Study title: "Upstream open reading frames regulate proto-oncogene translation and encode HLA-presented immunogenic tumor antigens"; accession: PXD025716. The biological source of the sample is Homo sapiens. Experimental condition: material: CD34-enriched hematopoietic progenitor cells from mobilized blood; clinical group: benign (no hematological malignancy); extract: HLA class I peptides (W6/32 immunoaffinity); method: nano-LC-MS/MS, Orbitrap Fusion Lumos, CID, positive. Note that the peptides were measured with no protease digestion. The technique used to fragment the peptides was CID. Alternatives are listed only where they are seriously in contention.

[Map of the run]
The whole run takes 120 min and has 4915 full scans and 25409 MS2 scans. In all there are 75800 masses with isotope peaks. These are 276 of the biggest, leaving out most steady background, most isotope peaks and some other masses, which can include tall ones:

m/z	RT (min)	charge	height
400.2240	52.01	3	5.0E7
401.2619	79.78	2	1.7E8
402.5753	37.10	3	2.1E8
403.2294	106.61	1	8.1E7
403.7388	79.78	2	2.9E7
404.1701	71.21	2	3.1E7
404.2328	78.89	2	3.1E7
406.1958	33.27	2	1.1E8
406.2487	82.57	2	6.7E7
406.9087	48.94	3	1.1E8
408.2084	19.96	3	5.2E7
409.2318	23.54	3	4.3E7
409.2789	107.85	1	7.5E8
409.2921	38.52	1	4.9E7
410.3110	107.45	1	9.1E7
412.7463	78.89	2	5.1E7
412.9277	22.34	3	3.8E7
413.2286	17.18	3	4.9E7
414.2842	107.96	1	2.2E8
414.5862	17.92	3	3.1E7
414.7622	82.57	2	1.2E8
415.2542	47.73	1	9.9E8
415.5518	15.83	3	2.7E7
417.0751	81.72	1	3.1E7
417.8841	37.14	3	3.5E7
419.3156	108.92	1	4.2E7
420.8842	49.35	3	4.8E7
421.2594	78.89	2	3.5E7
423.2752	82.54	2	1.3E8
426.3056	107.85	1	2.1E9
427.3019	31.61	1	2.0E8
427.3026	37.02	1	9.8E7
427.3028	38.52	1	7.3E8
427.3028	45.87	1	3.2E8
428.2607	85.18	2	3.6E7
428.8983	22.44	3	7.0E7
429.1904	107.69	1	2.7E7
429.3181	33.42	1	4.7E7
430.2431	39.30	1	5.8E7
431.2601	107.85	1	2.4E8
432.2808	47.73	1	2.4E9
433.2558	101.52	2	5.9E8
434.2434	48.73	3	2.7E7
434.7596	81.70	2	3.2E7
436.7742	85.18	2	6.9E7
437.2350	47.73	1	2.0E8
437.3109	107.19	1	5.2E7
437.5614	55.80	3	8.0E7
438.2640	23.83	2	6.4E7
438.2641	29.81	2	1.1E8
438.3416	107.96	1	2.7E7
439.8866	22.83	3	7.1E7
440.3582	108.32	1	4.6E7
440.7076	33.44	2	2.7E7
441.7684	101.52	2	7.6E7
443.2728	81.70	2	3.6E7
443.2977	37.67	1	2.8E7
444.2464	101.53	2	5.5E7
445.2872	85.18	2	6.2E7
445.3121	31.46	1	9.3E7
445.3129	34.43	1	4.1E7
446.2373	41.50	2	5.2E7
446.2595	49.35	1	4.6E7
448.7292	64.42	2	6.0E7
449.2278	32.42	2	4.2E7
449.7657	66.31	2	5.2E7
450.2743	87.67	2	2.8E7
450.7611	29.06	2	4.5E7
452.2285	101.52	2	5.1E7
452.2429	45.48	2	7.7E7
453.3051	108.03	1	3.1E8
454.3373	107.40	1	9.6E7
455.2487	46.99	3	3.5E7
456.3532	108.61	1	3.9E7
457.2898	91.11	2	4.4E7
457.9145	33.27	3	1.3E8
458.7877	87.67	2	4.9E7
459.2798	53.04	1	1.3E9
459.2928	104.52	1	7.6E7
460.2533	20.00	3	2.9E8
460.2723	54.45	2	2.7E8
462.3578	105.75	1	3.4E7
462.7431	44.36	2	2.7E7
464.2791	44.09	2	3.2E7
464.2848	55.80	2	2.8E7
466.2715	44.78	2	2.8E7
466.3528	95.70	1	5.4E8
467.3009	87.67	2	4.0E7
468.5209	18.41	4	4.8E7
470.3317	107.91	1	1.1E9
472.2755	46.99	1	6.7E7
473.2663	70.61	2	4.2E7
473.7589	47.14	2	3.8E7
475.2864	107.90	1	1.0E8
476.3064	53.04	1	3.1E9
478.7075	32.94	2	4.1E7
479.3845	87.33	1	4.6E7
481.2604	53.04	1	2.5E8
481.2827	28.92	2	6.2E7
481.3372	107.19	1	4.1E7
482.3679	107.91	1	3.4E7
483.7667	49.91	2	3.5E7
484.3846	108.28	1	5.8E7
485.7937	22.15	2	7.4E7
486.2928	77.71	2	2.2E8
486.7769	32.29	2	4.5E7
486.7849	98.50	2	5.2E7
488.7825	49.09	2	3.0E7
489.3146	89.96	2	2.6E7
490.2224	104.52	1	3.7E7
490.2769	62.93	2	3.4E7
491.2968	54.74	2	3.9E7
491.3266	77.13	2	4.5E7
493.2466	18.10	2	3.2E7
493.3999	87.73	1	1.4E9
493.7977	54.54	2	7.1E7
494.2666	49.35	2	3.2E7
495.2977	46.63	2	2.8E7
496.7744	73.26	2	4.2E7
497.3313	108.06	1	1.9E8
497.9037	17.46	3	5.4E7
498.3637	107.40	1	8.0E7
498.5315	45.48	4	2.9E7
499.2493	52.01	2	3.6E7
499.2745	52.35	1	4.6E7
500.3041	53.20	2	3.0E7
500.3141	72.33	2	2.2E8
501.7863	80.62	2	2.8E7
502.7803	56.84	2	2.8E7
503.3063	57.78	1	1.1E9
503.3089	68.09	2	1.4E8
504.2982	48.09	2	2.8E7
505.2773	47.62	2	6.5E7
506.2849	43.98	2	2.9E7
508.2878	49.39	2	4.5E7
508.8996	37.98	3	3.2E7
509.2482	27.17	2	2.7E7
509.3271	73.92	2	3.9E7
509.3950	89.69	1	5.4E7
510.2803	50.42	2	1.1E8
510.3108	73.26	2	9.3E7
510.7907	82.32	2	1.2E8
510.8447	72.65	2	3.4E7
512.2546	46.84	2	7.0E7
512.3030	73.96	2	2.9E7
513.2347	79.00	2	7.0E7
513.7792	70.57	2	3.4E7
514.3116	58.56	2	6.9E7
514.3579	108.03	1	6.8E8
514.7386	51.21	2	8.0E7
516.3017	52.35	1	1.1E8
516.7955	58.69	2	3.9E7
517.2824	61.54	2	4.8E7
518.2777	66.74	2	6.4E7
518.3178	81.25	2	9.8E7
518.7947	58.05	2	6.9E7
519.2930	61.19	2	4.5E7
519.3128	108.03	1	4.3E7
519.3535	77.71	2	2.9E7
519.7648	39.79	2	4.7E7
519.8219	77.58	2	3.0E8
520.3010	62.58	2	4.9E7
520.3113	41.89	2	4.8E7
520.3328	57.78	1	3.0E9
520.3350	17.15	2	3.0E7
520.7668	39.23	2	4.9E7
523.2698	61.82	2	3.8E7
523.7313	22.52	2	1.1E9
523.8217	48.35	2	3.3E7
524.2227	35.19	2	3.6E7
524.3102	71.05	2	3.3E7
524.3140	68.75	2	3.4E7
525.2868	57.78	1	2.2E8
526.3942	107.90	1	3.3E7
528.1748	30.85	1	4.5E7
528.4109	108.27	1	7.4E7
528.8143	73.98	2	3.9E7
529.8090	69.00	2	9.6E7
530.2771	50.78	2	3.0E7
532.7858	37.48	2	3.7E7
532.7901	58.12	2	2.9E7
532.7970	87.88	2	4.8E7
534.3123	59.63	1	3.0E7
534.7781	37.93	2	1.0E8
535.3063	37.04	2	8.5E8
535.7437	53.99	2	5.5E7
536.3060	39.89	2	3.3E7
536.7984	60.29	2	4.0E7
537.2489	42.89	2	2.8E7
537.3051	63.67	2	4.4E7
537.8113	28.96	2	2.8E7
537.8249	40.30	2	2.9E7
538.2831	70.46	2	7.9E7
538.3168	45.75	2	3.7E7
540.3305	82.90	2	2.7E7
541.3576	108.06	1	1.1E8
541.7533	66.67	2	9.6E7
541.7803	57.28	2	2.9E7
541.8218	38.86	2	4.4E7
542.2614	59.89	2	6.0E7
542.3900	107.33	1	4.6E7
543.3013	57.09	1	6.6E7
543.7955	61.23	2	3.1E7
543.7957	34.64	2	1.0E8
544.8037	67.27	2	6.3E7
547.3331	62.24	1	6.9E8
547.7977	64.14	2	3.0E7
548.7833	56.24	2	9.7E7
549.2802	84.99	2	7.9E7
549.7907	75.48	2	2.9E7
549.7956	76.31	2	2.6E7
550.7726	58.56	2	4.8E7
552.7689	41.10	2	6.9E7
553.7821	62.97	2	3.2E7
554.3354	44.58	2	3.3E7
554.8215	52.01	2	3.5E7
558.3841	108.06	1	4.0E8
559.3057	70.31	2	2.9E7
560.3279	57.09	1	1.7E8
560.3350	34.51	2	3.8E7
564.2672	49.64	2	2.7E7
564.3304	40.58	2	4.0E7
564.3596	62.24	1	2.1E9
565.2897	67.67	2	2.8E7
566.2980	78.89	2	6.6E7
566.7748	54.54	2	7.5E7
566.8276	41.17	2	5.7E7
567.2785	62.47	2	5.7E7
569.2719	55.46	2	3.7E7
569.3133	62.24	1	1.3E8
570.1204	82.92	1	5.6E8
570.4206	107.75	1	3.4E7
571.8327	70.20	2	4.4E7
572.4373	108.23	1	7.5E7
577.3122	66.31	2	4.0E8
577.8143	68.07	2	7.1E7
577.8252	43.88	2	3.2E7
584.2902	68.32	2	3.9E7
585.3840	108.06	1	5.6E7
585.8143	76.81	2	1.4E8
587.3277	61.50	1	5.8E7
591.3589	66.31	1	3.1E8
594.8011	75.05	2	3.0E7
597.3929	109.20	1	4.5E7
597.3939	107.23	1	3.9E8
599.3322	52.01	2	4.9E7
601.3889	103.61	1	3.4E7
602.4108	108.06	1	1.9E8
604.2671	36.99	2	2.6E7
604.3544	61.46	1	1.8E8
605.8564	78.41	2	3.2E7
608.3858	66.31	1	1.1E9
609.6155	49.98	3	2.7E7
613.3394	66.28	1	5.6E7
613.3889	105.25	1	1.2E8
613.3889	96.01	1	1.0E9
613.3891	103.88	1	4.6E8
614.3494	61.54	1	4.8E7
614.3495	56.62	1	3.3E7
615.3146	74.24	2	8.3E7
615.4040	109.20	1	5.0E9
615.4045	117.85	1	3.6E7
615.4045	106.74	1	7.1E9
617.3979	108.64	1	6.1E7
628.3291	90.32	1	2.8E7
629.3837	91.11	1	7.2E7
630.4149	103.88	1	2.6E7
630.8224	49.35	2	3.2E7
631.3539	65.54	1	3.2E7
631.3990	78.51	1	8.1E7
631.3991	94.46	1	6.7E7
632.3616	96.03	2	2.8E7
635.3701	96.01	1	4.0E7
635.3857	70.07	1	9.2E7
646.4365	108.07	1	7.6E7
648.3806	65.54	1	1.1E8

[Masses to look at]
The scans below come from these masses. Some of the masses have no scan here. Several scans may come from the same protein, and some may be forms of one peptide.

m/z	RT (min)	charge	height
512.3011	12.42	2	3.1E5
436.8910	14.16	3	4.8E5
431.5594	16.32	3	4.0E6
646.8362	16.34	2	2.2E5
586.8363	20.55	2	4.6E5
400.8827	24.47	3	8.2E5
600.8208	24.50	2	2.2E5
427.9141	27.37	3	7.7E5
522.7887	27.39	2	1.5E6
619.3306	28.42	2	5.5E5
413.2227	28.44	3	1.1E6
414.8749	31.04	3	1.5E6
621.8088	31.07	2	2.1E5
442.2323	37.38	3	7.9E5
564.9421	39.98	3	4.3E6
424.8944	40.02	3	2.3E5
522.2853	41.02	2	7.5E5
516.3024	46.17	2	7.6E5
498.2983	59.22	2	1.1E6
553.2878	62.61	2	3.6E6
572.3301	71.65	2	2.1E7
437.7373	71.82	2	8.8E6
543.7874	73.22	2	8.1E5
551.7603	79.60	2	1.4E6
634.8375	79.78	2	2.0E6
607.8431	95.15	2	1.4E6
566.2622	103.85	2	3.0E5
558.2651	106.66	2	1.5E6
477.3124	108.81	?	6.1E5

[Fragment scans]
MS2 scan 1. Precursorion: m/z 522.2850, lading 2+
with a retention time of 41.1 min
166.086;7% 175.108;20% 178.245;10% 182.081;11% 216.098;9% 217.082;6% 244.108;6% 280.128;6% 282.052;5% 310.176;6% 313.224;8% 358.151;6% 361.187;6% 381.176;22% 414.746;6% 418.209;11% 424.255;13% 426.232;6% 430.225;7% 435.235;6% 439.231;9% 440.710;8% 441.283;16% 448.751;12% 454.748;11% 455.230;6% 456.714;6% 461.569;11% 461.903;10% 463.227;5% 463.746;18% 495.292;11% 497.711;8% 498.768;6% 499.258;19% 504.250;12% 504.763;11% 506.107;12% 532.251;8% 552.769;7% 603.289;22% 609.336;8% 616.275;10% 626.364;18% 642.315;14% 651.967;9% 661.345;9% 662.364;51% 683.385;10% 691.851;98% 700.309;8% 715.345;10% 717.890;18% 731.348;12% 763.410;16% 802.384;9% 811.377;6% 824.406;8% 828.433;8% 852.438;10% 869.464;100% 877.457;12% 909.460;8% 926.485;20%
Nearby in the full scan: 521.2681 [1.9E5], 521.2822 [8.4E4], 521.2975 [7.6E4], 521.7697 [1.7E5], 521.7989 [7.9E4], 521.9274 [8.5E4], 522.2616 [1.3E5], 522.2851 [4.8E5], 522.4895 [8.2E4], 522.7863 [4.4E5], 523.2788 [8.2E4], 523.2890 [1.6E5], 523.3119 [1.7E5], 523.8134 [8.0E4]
Assigned peaks:
  175.108 y2 +GV
  361.187 y3 +W
  418.209 y4 +G
  532.251 y5 +N
  603.289 y6 +A
  731.348 y7 +Q
  802.384 y8 +A
  313.224 b3 +KLA
  441.283 b4 +Q
  626.364 b6 +AN
  683.385 b7 +G
  869.464 b8 +W
  435.235 b8^2+
  926.485 b9 +G
  463.746 b9^2+
  424.255 b4-NH3
  495.292 b5-NH3
  609.336 b6-NH3
  852.438 b8-NH3
  426.232 b8-H2O^2+
  909.460 b9-NH3
  455.230 b9-NH3^2+
  244.108 GW internal
  358.151 NGW internal
Call: KLAQANGWGV
ID confidence: very high, 99%

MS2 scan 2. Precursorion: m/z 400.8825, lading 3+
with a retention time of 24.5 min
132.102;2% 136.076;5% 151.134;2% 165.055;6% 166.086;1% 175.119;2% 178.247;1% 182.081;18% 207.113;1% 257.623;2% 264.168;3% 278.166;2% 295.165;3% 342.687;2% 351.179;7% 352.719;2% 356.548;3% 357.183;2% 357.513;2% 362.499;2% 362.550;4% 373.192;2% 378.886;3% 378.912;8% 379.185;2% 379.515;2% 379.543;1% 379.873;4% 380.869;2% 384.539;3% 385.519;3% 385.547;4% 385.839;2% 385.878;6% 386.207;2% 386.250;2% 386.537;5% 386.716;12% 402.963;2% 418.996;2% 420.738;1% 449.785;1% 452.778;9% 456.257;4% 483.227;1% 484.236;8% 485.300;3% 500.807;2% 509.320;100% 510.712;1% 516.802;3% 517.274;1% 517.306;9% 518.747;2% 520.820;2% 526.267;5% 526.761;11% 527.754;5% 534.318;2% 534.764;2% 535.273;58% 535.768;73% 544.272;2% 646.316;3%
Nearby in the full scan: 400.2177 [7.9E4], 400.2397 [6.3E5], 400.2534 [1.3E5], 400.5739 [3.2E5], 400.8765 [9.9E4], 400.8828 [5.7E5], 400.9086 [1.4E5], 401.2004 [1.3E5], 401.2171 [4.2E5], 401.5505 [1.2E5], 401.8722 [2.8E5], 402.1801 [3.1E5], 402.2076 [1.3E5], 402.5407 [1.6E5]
Assigned peaks:
  132.102 y1 +L
  517.274 y4 +RDN
  646.316 y5 +E
  373.192 y6^2+ +V
  456.257 b4
  278.166 b5^2+ +V
  342.687 b6^2+ +E
  420.738 b7^2+ +R
  535.273 b9^2+ +DN
  526.267 b9-H2O^2+
  526.761 b9-NH3^2+
Call: ARVEVERDNL
ID confidence: very high, 99%

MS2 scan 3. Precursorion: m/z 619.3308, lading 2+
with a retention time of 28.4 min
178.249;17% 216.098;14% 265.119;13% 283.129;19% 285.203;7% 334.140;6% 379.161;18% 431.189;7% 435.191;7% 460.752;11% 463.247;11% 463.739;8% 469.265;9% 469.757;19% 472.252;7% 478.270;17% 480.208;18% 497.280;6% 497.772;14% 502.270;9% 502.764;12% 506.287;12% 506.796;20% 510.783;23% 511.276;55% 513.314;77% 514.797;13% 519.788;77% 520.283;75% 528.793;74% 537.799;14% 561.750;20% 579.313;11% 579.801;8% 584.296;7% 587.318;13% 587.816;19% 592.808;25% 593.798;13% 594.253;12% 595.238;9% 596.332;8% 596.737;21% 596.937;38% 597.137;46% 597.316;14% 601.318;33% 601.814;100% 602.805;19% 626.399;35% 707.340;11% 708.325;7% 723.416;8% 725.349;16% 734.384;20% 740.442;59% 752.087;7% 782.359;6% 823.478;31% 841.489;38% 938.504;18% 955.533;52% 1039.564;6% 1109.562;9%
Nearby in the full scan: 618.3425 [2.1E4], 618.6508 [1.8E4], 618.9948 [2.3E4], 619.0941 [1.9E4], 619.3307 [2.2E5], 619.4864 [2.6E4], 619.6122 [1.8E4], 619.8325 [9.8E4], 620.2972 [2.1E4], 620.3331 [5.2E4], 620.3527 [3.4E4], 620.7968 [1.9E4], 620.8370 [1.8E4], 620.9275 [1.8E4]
Assigned peaks:
  283.129 y2 +TY
  725.349 y6
  1109.562 y9 +RLD
  285.203 b2 +KR
  513.314 b4 +LD
  626.399 b5 +I
  740.442 b6 +N
  841.489 b7 +T
  955.533 b8 +N
  478.270 b8^2+
  528.793 b9^2+ +T
  265.119 y2-H2O
  379.161 y3-H2O
  480.208 y4-H2O
  594.253 y5-H2O
  595.238 y5-NH3
  707.340 y6-H2O
  708.325 y6-NH3
  723.416 b6-NH3
  823.478 b7-H2O
  938.504 b8-NH3
  469.265 b8-H2O^2+
  469.757 b8-NH3^2+
  519.788 b9-H2O^2+
  520.283 b9-NH3^2+
  216.098 NT internal
  431.189 NTNT internal
Call: KRLDINTNTY
ID confidence: very high, 99%

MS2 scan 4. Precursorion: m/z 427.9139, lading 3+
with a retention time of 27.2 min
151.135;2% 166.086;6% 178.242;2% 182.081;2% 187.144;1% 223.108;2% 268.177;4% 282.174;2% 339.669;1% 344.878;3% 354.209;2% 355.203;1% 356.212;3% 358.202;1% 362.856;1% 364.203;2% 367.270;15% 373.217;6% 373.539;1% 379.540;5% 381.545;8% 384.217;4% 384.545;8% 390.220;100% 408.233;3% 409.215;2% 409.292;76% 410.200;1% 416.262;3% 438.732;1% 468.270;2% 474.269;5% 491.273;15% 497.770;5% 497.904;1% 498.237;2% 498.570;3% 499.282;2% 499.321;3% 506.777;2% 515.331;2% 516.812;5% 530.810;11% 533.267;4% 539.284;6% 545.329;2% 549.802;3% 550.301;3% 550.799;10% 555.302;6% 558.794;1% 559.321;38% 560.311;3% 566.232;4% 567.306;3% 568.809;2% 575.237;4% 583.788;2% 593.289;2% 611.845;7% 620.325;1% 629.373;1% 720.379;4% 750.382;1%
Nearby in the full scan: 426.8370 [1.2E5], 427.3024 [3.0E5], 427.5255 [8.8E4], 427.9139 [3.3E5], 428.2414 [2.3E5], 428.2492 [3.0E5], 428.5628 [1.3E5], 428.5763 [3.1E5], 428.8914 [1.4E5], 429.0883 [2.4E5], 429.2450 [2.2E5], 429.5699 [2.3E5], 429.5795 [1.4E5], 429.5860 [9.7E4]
Assigned peaks:
  416.262 y3 +QRL
  515.331 y4 +V
  629.373 y5 +N
  497.770 b8^2+
  355.203 y6-NH3^2+
  539.284 b4-NH3
  750.382 b6-NH3
  567.306 b9-NH3^2+
Call: RRWGPNVQRL
ID confidence: high, 90%

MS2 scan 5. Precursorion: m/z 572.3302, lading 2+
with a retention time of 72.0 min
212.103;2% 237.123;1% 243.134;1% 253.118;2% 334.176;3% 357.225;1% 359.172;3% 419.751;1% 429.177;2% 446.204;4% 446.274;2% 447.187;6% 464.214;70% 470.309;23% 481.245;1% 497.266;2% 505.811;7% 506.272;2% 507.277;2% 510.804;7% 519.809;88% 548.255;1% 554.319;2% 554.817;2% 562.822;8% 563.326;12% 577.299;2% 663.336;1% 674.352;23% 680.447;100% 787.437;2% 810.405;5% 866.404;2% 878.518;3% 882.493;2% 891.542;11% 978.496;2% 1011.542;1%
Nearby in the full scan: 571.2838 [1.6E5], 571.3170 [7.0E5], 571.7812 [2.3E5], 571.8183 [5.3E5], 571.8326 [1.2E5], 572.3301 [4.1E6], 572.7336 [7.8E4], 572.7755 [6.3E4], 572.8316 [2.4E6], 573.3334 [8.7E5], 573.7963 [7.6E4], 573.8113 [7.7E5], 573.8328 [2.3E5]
Assigned peaks:
  253.118 y2 +FS
  464.214 y4 +PN
  577.299 y5 +L
  674.352 y6 +P
  787.437 y7 +L
  357.225 b3 +RIS
  470.309 b4 +L
  680.447 b6 +PL
  891.542 b8 +PN
  446.274 b8^2+
  519.809 b9^2+ +F
  446.204 y4-H2O
  447.187 y4-NH3
  510.804 b9-H2O^2+
  563.326 parent-H2O^2+
  212.103 PN internal
  359.172 PNF internal
Call: RISLPLPNFS
ID confidence: very high, 99%

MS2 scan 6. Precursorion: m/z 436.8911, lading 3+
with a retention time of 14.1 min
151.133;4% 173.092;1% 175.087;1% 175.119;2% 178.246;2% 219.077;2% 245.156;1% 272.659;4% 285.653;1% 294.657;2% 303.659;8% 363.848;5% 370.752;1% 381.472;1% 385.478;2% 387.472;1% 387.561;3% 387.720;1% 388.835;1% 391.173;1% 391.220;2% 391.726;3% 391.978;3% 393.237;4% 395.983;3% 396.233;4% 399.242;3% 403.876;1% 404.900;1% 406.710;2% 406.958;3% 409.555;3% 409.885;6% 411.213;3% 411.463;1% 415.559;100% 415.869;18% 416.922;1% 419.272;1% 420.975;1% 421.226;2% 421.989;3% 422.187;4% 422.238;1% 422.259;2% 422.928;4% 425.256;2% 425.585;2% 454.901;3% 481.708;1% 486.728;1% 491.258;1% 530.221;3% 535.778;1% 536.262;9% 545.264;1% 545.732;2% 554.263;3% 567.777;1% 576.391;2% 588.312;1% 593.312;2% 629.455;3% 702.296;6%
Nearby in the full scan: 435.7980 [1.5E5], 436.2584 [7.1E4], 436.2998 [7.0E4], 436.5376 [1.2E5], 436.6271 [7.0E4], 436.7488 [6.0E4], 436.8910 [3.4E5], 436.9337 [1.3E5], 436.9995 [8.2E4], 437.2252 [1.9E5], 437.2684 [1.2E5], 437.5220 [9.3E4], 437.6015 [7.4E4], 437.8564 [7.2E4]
Assigned peaks:
  175.119 y1 +R
  491.258 y5
  588.312 y6 +P
  294.657 y6^2+
  567.777 b11^2+
  285.653 y6-H2O^2+
  415.559 parent-CH4SO^3+
Call: RRM(ox)FGGPGTASR
ID confidence: high, 90%

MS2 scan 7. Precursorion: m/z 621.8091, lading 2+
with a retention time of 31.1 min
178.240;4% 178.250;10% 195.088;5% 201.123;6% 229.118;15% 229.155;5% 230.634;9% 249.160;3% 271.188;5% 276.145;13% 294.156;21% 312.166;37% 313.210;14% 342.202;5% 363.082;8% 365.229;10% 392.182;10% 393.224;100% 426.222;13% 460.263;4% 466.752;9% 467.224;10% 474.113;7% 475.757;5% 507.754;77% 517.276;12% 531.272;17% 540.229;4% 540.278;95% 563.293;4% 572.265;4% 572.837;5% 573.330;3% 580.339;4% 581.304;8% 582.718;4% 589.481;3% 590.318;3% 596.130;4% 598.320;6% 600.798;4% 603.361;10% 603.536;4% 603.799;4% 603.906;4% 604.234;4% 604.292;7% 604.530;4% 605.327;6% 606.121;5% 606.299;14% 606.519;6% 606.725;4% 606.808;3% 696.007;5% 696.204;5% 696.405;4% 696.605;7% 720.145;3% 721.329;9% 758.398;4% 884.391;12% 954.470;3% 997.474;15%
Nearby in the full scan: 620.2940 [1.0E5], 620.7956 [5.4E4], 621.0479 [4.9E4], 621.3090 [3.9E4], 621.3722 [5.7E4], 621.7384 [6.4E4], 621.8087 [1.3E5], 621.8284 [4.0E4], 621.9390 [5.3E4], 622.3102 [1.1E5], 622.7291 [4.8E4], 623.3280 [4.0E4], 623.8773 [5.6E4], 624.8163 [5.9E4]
Assigned peaks:
  467.224 y3 +REY
  312.166 y4^2+ +R
  507.754 y7^2+ +IYD
  229.118 b2 +VE
  342.202 b3 +I
  466.752 b7^2+
  531.272 b8^2+ +E
  606.299 y4-NH3
  721.329 y5-NH3
  884.391 y6-NH3
  997.474 y7-NH3
  201.123 a2
  392.182 IYD internal
Call: VEIYDRREY
ID confidence: very high, 99%

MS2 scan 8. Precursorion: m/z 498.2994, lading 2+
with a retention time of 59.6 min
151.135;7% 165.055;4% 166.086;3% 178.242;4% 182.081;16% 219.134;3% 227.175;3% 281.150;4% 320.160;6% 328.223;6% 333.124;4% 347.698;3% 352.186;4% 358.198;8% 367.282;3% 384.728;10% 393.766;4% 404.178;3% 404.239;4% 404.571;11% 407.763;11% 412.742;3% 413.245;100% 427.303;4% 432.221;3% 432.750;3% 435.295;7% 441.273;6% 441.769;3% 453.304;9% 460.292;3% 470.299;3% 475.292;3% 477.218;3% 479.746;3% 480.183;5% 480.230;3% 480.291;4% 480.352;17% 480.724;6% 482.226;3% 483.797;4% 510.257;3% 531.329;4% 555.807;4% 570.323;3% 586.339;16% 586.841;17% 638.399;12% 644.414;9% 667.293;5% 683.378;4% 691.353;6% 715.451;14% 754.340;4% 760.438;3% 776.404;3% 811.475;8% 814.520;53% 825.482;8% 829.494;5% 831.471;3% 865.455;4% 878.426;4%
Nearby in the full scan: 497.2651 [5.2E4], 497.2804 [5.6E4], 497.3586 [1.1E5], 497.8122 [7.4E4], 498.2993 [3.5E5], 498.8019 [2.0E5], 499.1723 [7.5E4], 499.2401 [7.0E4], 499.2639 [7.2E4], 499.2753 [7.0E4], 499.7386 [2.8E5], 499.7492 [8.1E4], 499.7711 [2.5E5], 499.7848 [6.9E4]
Assigned peaks:
  182.081 y1 +Y
  281.150 y2 +V
  352.186 y3 +A
  683.378 y6 +AFI
  811.475 y7 +K
  531.329 b5
  644.414 b6 +I
  715.451 b7 +A
  814.520 b8 +V
  407.763 b8^2+
  460.292 IKAF internal
Call: AIKAFIAVY
ID confidence: very high, 99%

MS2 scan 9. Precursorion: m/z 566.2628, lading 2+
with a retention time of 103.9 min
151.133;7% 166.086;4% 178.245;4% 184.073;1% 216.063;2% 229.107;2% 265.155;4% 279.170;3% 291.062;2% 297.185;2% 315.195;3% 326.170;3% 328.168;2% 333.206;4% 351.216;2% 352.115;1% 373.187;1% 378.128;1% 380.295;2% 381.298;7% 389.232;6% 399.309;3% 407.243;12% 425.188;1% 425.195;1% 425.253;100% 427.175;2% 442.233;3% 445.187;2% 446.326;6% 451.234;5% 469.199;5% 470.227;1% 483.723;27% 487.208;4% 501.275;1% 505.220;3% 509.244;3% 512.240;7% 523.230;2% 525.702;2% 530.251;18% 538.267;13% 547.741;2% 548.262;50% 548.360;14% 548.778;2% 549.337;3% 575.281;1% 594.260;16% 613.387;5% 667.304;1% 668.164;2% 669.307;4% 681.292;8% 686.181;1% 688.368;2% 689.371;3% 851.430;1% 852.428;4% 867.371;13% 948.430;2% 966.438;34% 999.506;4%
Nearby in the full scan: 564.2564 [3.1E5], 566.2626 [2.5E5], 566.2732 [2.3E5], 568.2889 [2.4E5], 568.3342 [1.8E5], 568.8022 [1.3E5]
Assigned peaks:
  166.086 y1 +F
  265.155 y2 +V
  451.234 y3 +W
  538.267 y4 +S
  594.260 b5
  681.292 b6 +S
  867.371 b7 +W
  966.438 b8 +V
  948.430 b8-H2O
  373.187 SWV internal
Call: M(ox)EFGLSWVF
ID confidence: very high, 99%

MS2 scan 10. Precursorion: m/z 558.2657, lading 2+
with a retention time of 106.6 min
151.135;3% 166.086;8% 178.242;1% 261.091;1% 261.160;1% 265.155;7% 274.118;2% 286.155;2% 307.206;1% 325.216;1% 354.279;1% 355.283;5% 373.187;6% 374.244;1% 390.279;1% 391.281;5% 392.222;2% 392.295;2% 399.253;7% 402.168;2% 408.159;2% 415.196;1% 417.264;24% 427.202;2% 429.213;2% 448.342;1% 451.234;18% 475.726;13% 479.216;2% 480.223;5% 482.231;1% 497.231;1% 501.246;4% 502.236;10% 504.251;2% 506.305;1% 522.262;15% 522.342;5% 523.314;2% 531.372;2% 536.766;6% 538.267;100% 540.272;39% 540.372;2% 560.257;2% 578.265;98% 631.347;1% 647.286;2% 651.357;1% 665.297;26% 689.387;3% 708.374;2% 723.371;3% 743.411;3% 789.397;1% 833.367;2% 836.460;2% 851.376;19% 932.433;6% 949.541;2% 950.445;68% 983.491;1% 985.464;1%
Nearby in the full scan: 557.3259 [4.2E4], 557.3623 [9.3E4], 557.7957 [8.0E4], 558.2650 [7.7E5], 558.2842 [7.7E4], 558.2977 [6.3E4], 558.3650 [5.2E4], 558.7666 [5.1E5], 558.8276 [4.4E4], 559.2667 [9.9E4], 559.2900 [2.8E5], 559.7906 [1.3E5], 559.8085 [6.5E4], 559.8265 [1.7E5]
Relative to scan 9, the neutral mass is about 15.99 Da lighter. Recurring here: scan 9's y1, y2, y3 and y4. Moved by the same mass: that scan's b5 to 578.265, b6 to 665.297, b7 to 851.376, b8 to 950.445.
Assigned peaks:
  166.086 y1 +F
  265.155 y2 +V
  451.234 y3 +W
  538.267 y4 +S
  651.357 y5 +L
  708.374 y6 +G
  261.091 b2 +ME
  408.159 b3 +F
  578.265 b5 +GL
  665.297 b6 +S
  851.376 b7 +W
  950.445 b8 +V
  560.257 b5-H2O
  647.286 b6-H2O
  833.367 b7-H2O
  932.433 b8-H2O
  274.118 SW internal
  286.155 WV internal
  373.187 SWV internal
Call: MEFGLSWVF
ID confidence: very high, 99%

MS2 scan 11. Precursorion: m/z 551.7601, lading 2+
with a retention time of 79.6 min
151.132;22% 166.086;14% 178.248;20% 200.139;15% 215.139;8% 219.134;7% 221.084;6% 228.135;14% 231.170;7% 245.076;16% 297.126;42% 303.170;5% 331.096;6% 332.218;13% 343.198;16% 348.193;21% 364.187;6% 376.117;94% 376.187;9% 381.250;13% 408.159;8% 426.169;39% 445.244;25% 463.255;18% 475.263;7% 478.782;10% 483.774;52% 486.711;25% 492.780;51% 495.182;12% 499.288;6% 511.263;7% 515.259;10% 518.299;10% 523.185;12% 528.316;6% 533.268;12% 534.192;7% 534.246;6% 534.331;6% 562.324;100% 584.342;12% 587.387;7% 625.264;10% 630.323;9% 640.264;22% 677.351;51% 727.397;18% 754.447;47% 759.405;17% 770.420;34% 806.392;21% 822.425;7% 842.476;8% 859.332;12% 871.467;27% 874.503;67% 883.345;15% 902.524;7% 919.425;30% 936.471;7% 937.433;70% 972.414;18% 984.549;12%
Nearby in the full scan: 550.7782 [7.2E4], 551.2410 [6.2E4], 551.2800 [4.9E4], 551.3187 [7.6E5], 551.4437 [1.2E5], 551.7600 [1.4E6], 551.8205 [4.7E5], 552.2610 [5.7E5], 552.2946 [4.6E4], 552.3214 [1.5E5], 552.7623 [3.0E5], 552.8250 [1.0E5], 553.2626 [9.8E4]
Assigned peaks:
  166.086 y1 +F
  297.126 y2 +M
  426.169 y3 +E
  640.264 y5 +VD
  364.187 b3 +VYT
  463.255 b4 +V
  562.324 b5 +V
  677.351 b6 +D
  806.392 b7 +E
  937.433 b8 +M
  408.159 y3-H2O
  523.185 y4-H2O
  445.244 b4-H2O
  919.425 b8-H2O
  534.331 a5
  376.117 DEM internal
Call: VYTVVDEMF
ID confidence: very high, 99%
Apparently also in the isolation window: NLDKLWTLV (2+, m/z 551.32): b2 228.135, y2 231.170, y3 332.218, y4 518.299, b5 584.342, b6 770.420, b7 871.467, y7 874.503, b8 984.549

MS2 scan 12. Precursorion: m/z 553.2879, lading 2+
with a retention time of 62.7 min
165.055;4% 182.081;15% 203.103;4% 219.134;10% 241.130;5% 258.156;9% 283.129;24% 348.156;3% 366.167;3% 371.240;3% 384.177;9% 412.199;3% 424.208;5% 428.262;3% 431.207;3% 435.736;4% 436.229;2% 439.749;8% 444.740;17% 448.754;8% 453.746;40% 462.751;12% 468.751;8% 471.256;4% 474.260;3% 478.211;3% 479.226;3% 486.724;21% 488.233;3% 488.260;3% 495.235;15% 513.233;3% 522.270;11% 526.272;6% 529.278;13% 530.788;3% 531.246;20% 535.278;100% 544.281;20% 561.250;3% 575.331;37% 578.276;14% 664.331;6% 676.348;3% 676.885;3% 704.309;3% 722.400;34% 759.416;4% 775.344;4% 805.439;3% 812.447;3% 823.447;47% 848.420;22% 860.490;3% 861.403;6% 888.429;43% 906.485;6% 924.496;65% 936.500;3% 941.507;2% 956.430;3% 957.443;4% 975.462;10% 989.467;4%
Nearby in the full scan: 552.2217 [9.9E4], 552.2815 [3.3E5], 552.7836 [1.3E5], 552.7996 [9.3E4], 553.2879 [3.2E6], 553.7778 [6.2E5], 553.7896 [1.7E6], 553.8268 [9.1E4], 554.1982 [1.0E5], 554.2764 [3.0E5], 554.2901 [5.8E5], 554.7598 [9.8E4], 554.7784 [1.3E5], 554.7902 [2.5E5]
Assigned peaks:
  182.081 y1 +Y
  283.129 y2 +T
  384.177 y3 +T
  531.246 y4 +F
  848.420 y7 +LGF
  258.156 b2 +TR
  371.240 b3 +L
  428.262 b4 +G
  575.331 b5 +F
  722.400 b6 +F
  823.447 b7 +T
  924.496 b8 +T
  462.751 b8^2+
  366.167 y3-H2O
  513.233 y4-H2O
  241.130 b2-NH3
  805.439 b7-H2O
  906.485 b8-H2O
  453.746 b8-H2O^2+
  544.281 parent-H2O^2+
  203.103 TT internal
Call: TRLGFFTTY
ID confidence: very high, 99%
Apparently also in the isolation window: KMWEEAISL (2+, m/z 553.78): y2 219.134, b5 704.309, b6 775.344, b7 888.429, b8 975.462

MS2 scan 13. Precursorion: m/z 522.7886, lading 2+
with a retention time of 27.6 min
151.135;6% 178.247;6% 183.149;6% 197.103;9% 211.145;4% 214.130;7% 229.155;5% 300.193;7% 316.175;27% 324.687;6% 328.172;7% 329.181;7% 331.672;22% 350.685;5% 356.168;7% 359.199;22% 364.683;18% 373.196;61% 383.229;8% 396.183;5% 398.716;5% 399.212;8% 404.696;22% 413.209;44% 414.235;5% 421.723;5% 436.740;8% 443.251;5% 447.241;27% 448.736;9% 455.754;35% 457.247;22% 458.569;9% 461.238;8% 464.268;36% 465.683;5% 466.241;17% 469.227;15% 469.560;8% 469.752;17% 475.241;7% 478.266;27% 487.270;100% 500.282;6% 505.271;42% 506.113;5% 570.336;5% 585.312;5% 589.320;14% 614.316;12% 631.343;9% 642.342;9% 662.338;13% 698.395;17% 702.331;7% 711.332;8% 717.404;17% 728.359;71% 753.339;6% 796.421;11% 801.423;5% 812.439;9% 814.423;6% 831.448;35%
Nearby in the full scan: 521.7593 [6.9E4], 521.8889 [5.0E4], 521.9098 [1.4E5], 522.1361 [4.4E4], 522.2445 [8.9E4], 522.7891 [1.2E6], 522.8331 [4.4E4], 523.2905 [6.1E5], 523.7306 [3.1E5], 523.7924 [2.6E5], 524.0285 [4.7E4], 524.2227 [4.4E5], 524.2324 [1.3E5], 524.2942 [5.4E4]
Assigned peaks:
  300.193 y3 +PLA
  414.235 y4 +N
  570.336 y5 +R
  717.404 y6 +F
  831.448 y7 +N
  214.130 b2 +GR
  328.172 b3 +N
  475.241 b4 +F
  631.343 b5 +R
  316.175 b5^2+
  373.196 b6^2+ +N
  421.723 b7^2+ +P
  478.266 b8^2+ +L
  814.423 y7-NH3
  197.103 b2-NH3
  614.316 b5-NH3
  728.359 b6-NH3
  364.683 b6-NH3^2+
  413.209 b7-NH3^2+
  469.752 b8-NH3^2+
  183.149 PL-CO internal
  211.145 PL internal
Call: GRNFRNPLA
ID confidence: very high, 99%

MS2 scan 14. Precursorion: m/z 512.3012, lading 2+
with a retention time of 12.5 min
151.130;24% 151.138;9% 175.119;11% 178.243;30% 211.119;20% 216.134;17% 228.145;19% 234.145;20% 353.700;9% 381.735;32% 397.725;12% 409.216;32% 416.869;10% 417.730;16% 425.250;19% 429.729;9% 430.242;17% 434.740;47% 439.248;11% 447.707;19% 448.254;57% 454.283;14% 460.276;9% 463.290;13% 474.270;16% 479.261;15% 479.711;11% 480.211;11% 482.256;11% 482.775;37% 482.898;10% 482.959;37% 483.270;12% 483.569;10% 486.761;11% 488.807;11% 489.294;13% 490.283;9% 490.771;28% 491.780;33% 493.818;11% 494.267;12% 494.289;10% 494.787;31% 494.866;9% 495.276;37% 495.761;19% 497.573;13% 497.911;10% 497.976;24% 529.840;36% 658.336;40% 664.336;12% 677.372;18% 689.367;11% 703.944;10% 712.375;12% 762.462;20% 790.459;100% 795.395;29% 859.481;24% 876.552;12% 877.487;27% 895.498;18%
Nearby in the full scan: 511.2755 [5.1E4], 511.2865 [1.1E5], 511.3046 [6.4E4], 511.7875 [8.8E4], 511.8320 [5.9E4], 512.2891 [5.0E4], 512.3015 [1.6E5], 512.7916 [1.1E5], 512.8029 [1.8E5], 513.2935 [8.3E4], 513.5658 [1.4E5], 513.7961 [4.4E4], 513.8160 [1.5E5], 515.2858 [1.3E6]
Assigned peaks:
  234.145 y2 +SK
  228.145 b2 +AR
  677.372 b6
  790.459 b7 +I
  877.487 b8 +S
  439.248 b8^2+
  216.134 y2-H2O
  211.119 b2-NH3
  859.481 b8-H2O
  430.242 b8-H2O^2+
  762.462 a7
Call: ARGKTYISK
ID confidence: high, 95%

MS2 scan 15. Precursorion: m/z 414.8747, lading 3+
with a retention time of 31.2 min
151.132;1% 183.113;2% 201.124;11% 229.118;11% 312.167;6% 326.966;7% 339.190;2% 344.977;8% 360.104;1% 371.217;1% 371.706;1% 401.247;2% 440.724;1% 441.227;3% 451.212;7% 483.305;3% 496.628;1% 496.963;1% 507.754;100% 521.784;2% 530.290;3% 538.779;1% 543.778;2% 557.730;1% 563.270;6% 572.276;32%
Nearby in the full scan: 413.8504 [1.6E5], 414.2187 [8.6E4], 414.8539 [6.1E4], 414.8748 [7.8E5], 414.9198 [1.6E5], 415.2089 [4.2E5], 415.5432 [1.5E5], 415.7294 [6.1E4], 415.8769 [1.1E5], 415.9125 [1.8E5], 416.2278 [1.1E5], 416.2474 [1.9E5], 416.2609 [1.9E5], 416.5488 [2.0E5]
The same neutral mass as scan 7, at another charge and at about the same time. Recurring here: that scan's b2, y4^2+ and y7^2+.
Assigned peaks:
  312.167 y4^2+
  451.212 y6^2+ +YD
  507.754 y7^2+ +I
  572.276 y8^2+ +E
  229.118 b2 +VE
  563.270 y8-H2O^2+
  201.124 a2
Call: VEIYDRREY
ID confidence: very high, 99%

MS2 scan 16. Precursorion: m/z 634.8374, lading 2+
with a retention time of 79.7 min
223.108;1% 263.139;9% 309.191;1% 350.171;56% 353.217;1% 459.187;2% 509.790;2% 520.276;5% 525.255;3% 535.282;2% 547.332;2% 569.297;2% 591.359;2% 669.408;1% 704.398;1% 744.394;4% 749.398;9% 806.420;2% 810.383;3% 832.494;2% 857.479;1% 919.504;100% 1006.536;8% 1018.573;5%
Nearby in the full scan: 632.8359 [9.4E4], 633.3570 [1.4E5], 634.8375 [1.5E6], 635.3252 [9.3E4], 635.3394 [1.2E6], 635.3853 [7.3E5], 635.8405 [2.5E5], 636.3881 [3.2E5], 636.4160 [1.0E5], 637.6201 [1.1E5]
Assigned peaks:
  263.139 y2 +PF
  350.171 y3 +S
  520.276 y5 +GI
  704.398 y7 +AL
  832.494 y8 +K
  1018.573 y9 +W
  509.790 y9^2+
  749.398 b6
  806.420 b7 +G
  919.504 b8 +I
  1006.536 b9 +S
  223.108 a2
Call: SYWKALGISPF
ID confidence: very high, 99%

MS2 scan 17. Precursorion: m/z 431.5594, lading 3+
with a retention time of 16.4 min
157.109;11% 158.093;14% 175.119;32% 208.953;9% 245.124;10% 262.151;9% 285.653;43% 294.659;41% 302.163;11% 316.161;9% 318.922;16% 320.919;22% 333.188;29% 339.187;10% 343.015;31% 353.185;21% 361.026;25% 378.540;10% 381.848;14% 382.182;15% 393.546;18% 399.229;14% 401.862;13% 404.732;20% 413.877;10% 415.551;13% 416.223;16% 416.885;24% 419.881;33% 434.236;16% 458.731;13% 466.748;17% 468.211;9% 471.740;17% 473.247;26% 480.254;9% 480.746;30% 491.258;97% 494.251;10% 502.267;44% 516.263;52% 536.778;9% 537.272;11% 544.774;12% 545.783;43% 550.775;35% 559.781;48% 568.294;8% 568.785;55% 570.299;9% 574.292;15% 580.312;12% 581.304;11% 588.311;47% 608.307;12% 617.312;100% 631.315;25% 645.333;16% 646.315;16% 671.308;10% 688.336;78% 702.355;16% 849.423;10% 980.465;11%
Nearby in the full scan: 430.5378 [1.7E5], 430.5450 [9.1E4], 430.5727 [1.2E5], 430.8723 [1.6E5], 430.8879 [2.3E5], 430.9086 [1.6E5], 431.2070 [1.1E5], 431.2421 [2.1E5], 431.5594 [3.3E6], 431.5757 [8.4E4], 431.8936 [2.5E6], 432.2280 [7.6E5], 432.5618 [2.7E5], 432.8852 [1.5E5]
Relative to scan 6, this peptide measures about 16.00 Da lighter. The peaks in common include scan 6's y1, y5, y6 and y6^2+. Moved by the same mass, divided by the ion's charge: scan 6's b11^2+ to 559.781.
Assigned peaks:
  175.119 y1 +R
  262.151 y2 +S
  333.188 y3 +A
  434.236 y4 +T
  491.258 y5 +G
  588.311 y6 +P
  294.659 y6^2+
  645.333 y7 +G
  702.355 y8 +G
  849.423 y9 +F
  980.465 y10 +M
  568.785 y11^2+ +R
  157.109 b2^2+ +RR
  353.185 b6^2+
  480.746 b9^2+ +PGT
  516.263 b10^2+ +A
  559.781 b11^2+ +S
  158.093 y1-NH3
  245.124 y2-NH3
  316.161 y3-NH3
  416.223 y4-H2O
  473.247 y5-H2O
  570.299 y6-H2O
  285.653 y6-H2O^2+
  574.292 b4-NH3
  631.315 b5-NH3
  688.336 b6-NH3
  471.740 b9-H2O^2+
  550.775 b11-H2O^2+
Call: RRMFGGPGTASR
ID confidence: very high, 99%

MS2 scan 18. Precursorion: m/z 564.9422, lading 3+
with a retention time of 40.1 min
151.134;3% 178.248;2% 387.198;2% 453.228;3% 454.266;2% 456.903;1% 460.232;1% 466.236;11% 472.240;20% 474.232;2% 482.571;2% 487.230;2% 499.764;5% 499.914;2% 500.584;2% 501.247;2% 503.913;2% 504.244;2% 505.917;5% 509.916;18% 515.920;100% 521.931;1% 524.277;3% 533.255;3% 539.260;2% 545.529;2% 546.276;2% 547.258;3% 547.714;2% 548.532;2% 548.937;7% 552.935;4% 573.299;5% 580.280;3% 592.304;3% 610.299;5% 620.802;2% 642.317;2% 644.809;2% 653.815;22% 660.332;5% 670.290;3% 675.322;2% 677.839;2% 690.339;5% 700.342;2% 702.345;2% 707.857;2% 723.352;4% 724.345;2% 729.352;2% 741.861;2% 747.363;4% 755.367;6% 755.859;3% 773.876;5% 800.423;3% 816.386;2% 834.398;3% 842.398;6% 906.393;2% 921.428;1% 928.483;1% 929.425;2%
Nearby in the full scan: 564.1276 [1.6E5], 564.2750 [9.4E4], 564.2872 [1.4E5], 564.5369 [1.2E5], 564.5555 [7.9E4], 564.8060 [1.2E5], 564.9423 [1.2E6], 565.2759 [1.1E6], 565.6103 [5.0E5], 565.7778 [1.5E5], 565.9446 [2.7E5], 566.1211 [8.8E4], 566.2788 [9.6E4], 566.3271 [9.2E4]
Assigned peaks:
  453.228 y3 +RMF
  610.299 y10^2+
  653.815 y11^2+ +S
  521.931 y13^3+ +TR
  387.198 b3 +(ac)-STR
  474.232 b4 +S
  573.299 b5 +V
  660.332 b6 +S
  747.363 b7 +S
  834.398 b8 +S
  921.428 b9 +S
  620.802 b11^2+ +YR
  592.304 y4-NH3
  755.367 y5-NH3
  842.398 y6-NH3
  929.425 y7-NH3
  644.809 y11-H2O^2+
  723.352 y12-NH3^2+
  773.876 y13-NH3^2+
  642.317 b6-H2O
  729.352 b7-H2O
  816.386 b8-H2O
  690.339 b12-NH3^2+
  755.859 b13-NH3^2+
Call: (ac)-STRSVSSSSYRRMF
ID confidence: very high, 99%

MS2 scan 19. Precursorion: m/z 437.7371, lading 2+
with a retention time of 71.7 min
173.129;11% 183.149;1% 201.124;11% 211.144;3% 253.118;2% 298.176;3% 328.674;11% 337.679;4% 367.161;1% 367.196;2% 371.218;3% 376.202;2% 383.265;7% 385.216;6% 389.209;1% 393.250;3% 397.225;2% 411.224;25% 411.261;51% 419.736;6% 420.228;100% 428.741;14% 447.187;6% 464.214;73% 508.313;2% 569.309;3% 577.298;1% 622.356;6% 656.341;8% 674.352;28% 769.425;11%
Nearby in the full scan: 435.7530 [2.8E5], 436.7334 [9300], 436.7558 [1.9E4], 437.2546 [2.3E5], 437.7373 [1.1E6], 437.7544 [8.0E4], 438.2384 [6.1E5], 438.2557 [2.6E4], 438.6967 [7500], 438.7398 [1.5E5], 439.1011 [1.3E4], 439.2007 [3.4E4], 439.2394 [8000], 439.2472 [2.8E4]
Against scan 5, the neutral mass is about 269.19 Da lighter. The peaks in common include scan 5's y2, y4, y5 and y6. Moved by the same mass: that scan's b4 to 201.124 (b2 here), b6 to 411.261 (b4 here), b8 to 622.356 (b6 here).
Assigned peaks:
  253.118 y2 +FS
  367.161 y3 +N
  464.214 y4 +P
  577.298 y5 +L
  674.352 y6 +P
  201.124 b2 +SL
  298.176 b3 +P
  411.261 b4 +L
  508.313 b5 +P
  622.356 b6 +N
  769.425 b7 +F
  447.187 y4-NH3
  656.341 y6-H2O
  393.250 b4-H2O
  173.129 a2
  383.265 a4
  183.149 LP-CO internal
  211.144 LP internal
  569.309 PLPNF internal
Call: SLPLPNFS
ID confidence: very high, 99%

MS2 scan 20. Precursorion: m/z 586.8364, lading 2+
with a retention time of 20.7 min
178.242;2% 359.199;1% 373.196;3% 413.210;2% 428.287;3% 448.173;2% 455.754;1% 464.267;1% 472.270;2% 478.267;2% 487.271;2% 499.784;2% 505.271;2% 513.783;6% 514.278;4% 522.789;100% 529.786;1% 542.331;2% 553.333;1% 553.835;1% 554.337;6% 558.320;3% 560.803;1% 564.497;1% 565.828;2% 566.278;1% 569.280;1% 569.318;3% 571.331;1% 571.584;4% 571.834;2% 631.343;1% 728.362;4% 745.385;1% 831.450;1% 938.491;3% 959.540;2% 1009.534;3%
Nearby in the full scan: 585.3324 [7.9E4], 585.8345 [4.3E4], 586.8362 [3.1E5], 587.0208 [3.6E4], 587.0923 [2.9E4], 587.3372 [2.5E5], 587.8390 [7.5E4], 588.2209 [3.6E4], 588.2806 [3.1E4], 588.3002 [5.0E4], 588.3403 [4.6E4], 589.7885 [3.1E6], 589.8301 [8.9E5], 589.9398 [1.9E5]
Relative to scan 13, this peptide measures about 128.10 Da heavier. Shared peaks include scan 13's b5, b6^2+ and b8^2+. Moved by the same mass: scan 13's y3 to 428.287 (y4 here), y4 to 542.331 (y5 here), y7 to 959.540 (y8 here).
Assigned peaks:
  428.287 y4
  542.331 y5 +N
  959.540 y8 +NFR
  558.320 y9^2+ +R
  631.343 b5
  745.385 b6 +N
  373.196 b6^2+
  478.267 b8^2+ +PL
  513.783 b9^2+ +A
  728.362 b6-NH3
  413.210 b7-NH3^2+
  938.491 b8-NH3
  1009.534 b9-NH3
  505.271 b9-NH3^2+
Call: GRNFRNPLAK
ID confidence: very high, 99%

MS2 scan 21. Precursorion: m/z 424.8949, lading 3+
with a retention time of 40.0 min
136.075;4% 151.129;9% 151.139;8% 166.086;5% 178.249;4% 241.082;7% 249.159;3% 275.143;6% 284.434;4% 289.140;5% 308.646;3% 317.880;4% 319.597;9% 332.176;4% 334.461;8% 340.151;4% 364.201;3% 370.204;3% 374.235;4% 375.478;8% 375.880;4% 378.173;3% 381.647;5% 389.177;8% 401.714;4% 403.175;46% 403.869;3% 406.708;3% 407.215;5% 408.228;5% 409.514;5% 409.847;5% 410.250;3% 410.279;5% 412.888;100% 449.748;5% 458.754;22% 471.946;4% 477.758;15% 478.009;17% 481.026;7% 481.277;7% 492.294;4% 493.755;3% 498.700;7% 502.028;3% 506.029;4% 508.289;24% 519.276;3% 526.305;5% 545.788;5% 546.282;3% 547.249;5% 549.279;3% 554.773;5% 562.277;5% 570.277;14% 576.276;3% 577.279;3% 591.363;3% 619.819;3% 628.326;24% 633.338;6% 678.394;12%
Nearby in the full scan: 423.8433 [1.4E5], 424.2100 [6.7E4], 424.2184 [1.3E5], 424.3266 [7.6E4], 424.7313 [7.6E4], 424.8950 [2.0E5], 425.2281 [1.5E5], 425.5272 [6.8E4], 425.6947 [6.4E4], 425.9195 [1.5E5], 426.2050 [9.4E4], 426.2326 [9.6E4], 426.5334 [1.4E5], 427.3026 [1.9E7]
Assigned peaks:
  166.086 y1 +F
  492.294 y4 +RIG
  591.363 y5 +V
  678.394 y6 +S
  408.228 y7^2+ +H
  458.754 y8^2+ +T
  508.289 y9^2+ +V
  449.748 y8-H2O^2+
  241.082 b2-NH3
  340.151 b3-NH3
  577.279 b5-H2O
  289.140 b5-H2O^2+
  545.788 b10-NH3^2+
Call: QEVTHSVRIGF
ID confidence: very high, 99%

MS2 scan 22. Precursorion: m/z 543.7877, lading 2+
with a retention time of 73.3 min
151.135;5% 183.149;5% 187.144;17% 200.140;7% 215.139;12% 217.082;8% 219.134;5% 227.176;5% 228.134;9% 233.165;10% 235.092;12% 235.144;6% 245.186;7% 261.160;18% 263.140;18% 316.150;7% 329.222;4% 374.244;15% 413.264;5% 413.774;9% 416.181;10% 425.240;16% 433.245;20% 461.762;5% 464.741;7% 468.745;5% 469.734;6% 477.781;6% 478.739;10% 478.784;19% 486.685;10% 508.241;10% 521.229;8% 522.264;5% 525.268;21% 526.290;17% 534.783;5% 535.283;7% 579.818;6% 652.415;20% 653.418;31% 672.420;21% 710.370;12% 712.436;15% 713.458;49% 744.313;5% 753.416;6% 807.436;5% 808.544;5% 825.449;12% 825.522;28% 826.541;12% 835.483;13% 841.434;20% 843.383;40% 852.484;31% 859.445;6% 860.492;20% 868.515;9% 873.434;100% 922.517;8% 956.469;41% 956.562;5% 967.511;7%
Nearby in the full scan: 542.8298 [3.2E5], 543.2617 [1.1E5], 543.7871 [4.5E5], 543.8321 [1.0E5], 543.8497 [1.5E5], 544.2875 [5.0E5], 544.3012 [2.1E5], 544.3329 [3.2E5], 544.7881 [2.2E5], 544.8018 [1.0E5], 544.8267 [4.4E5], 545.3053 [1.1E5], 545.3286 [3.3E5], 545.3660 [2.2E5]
Assigned peaks:
  235.092 y2 +DT
  859.445 y8
  228.134 b2 +NL
  753.416 b7
  852.484 b8 +V
  967.511 b9 +D
  217.082 y2-H2O
  316.150 y3-H2O
  526.290 y5-H2O
  841.434 y8-H2O
  525.268 b5-H2O
  200.140 a2
  534.783 parent-H2O^2+
Call: NLDSLPLVDT
ID confidence: high, 90%
Apparently also in the isolation window: VRFLGVYSF (2+, m/z 544.30): y3 416.181, b6 672.420, b7 835.483, b8 922.517

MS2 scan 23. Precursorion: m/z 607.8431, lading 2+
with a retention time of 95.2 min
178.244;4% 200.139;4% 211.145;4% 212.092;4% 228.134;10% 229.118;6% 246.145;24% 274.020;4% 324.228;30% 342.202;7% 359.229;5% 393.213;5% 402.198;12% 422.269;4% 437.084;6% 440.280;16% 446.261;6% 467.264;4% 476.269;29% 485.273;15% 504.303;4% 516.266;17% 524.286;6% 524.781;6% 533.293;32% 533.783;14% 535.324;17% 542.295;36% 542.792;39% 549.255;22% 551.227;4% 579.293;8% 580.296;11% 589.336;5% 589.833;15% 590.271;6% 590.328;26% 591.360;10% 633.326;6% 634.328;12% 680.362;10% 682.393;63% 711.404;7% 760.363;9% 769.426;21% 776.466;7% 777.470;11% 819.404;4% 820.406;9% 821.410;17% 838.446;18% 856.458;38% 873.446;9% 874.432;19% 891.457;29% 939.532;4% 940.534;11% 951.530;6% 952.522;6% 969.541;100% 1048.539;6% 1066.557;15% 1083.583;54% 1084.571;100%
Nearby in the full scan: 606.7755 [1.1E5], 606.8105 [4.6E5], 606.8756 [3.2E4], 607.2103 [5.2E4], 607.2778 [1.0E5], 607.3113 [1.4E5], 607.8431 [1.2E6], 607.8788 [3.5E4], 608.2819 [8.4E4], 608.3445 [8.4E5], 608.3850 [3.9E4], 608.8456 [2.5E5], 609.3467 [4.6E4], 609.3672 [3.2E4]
Assigned peaks:
  246.145 y2 +NL
  359.229 y3 +L
  446.261 y4 +S
  533.293 y5 +S
  680.362 y6 +F
  891.457 y8 +PN
  211.145 b2 +LP
  324.228 b3 +L
  535.324 b5 +PN
  682.393 b6 +F
  769.426 b7 +S
  856.458 b8 +S
  969.541 b9 +L
  1083.583 b10 +N
  228.134 y2-H2O
  229.118 y2-NH3
  342.202 y3-NH3
  516.266 y5-NH3
  873.446 y8-H2O
  874.432 y8-NH3
  1084.571 y10-NH3
  838.446 b8-H2O
  951.530 b9-H2O
  952.522 b9-NH3
  1066.557 b10-NH3
  402.198 SSLN internal
Call: LPLPNFSSLNL
ID confidence: high, 95%
Apparently also in the isolation window: IYQEVWNLF (2+, m/z 606.31): y3 393.213, y4 579.293, b5 633.326, b6 819.404

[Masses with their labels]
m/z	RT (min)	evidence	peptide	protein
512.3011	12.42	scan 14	ARGKTYISK	PFKFB3 (or a close relative)
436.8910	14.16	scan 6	RRM(ox)FGGPGTASR	VIM
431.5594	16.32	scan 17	RRMFGGPGTASR	VIM
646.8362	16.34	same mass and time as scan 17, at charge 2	RRMFGGPGTASR	VIM
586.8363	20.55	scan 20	GRNFRNPLAK	ENO1
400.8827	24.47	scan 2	ARVEVERDNL	VIM
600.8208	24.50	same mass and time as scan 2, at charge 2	ARVEVERDNL	VIM
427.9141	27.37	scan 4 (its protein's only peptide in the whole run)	RRWGPNVQRL	JARID2 (rests on one peptide)
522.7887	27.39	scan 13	GRNFRNPLA	ENO1
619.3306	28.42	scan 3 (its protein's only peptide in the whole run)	KRLDINTNTY	SIL1 (rests on one peptide)
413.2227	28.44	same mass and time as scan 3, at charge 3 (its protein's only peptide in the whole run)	KRLDINTNTY	SIL1 (rests on one peptide)
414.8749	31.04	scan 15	VEIYDRREY	ITGB7
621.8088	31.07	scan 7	VEIYDRREY	ITGB7
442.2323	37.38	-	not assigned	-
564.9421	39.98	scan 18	(ac)-STRSVSSSSYRRMF	VIM
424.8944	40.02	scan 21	QEVTHSVRIGF	ITGB7
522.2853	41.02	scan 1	KLAQANGWGV	ENO1
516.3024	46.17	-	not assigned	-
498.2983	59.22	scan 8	AIKAFIAVY	CCNDBP1
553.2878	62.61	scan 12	TRLGFFTTY	RRP12
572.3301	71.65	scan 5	RISLPLPNFS	VIM
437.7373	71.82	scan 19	SLPLPNFS	VIM
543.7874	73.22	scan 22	NLDSLPLVDT	VIM
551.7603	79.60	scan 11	VYTVVDEMF	AP2S1
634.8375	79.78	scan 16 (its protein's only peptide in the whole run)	SYWKALGISPF	TTR (rests on one peptide)
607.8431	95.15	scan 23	LPLPNFSSLNL	VIM
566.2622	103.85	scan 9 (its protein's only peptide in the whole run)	M(ox)EFGLSWVF	IGHV3-30-5 (or a close relative) (rests on one peptide)
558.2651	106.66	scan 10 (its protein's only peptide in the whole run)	MEFGLSWVF	IGHV3-30-5 (or a close relative) (rests on one peptide)
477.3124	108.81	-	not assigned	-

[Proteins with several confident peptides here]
- Scans 1, 13 and 20: 3 peptides of Alpha-enolase (ENO1, P06733). These scans cover residues 358-367 and 425-434 of its 434 residues.
- Scans 2, 5, 6, 17, 18, 19, 22 and 23: 7 peptides of Vimentin (VIM, P08670). These scans cover residues 2-23, 169-178, 410-423 and 427-436 of its 466 residues.
- Scans 7, 15 and 21: 2 peptides of Integrin beta-7 (ITGB7, P26010). These scans cover residues 183-193 and 750-758 of its 798 residues.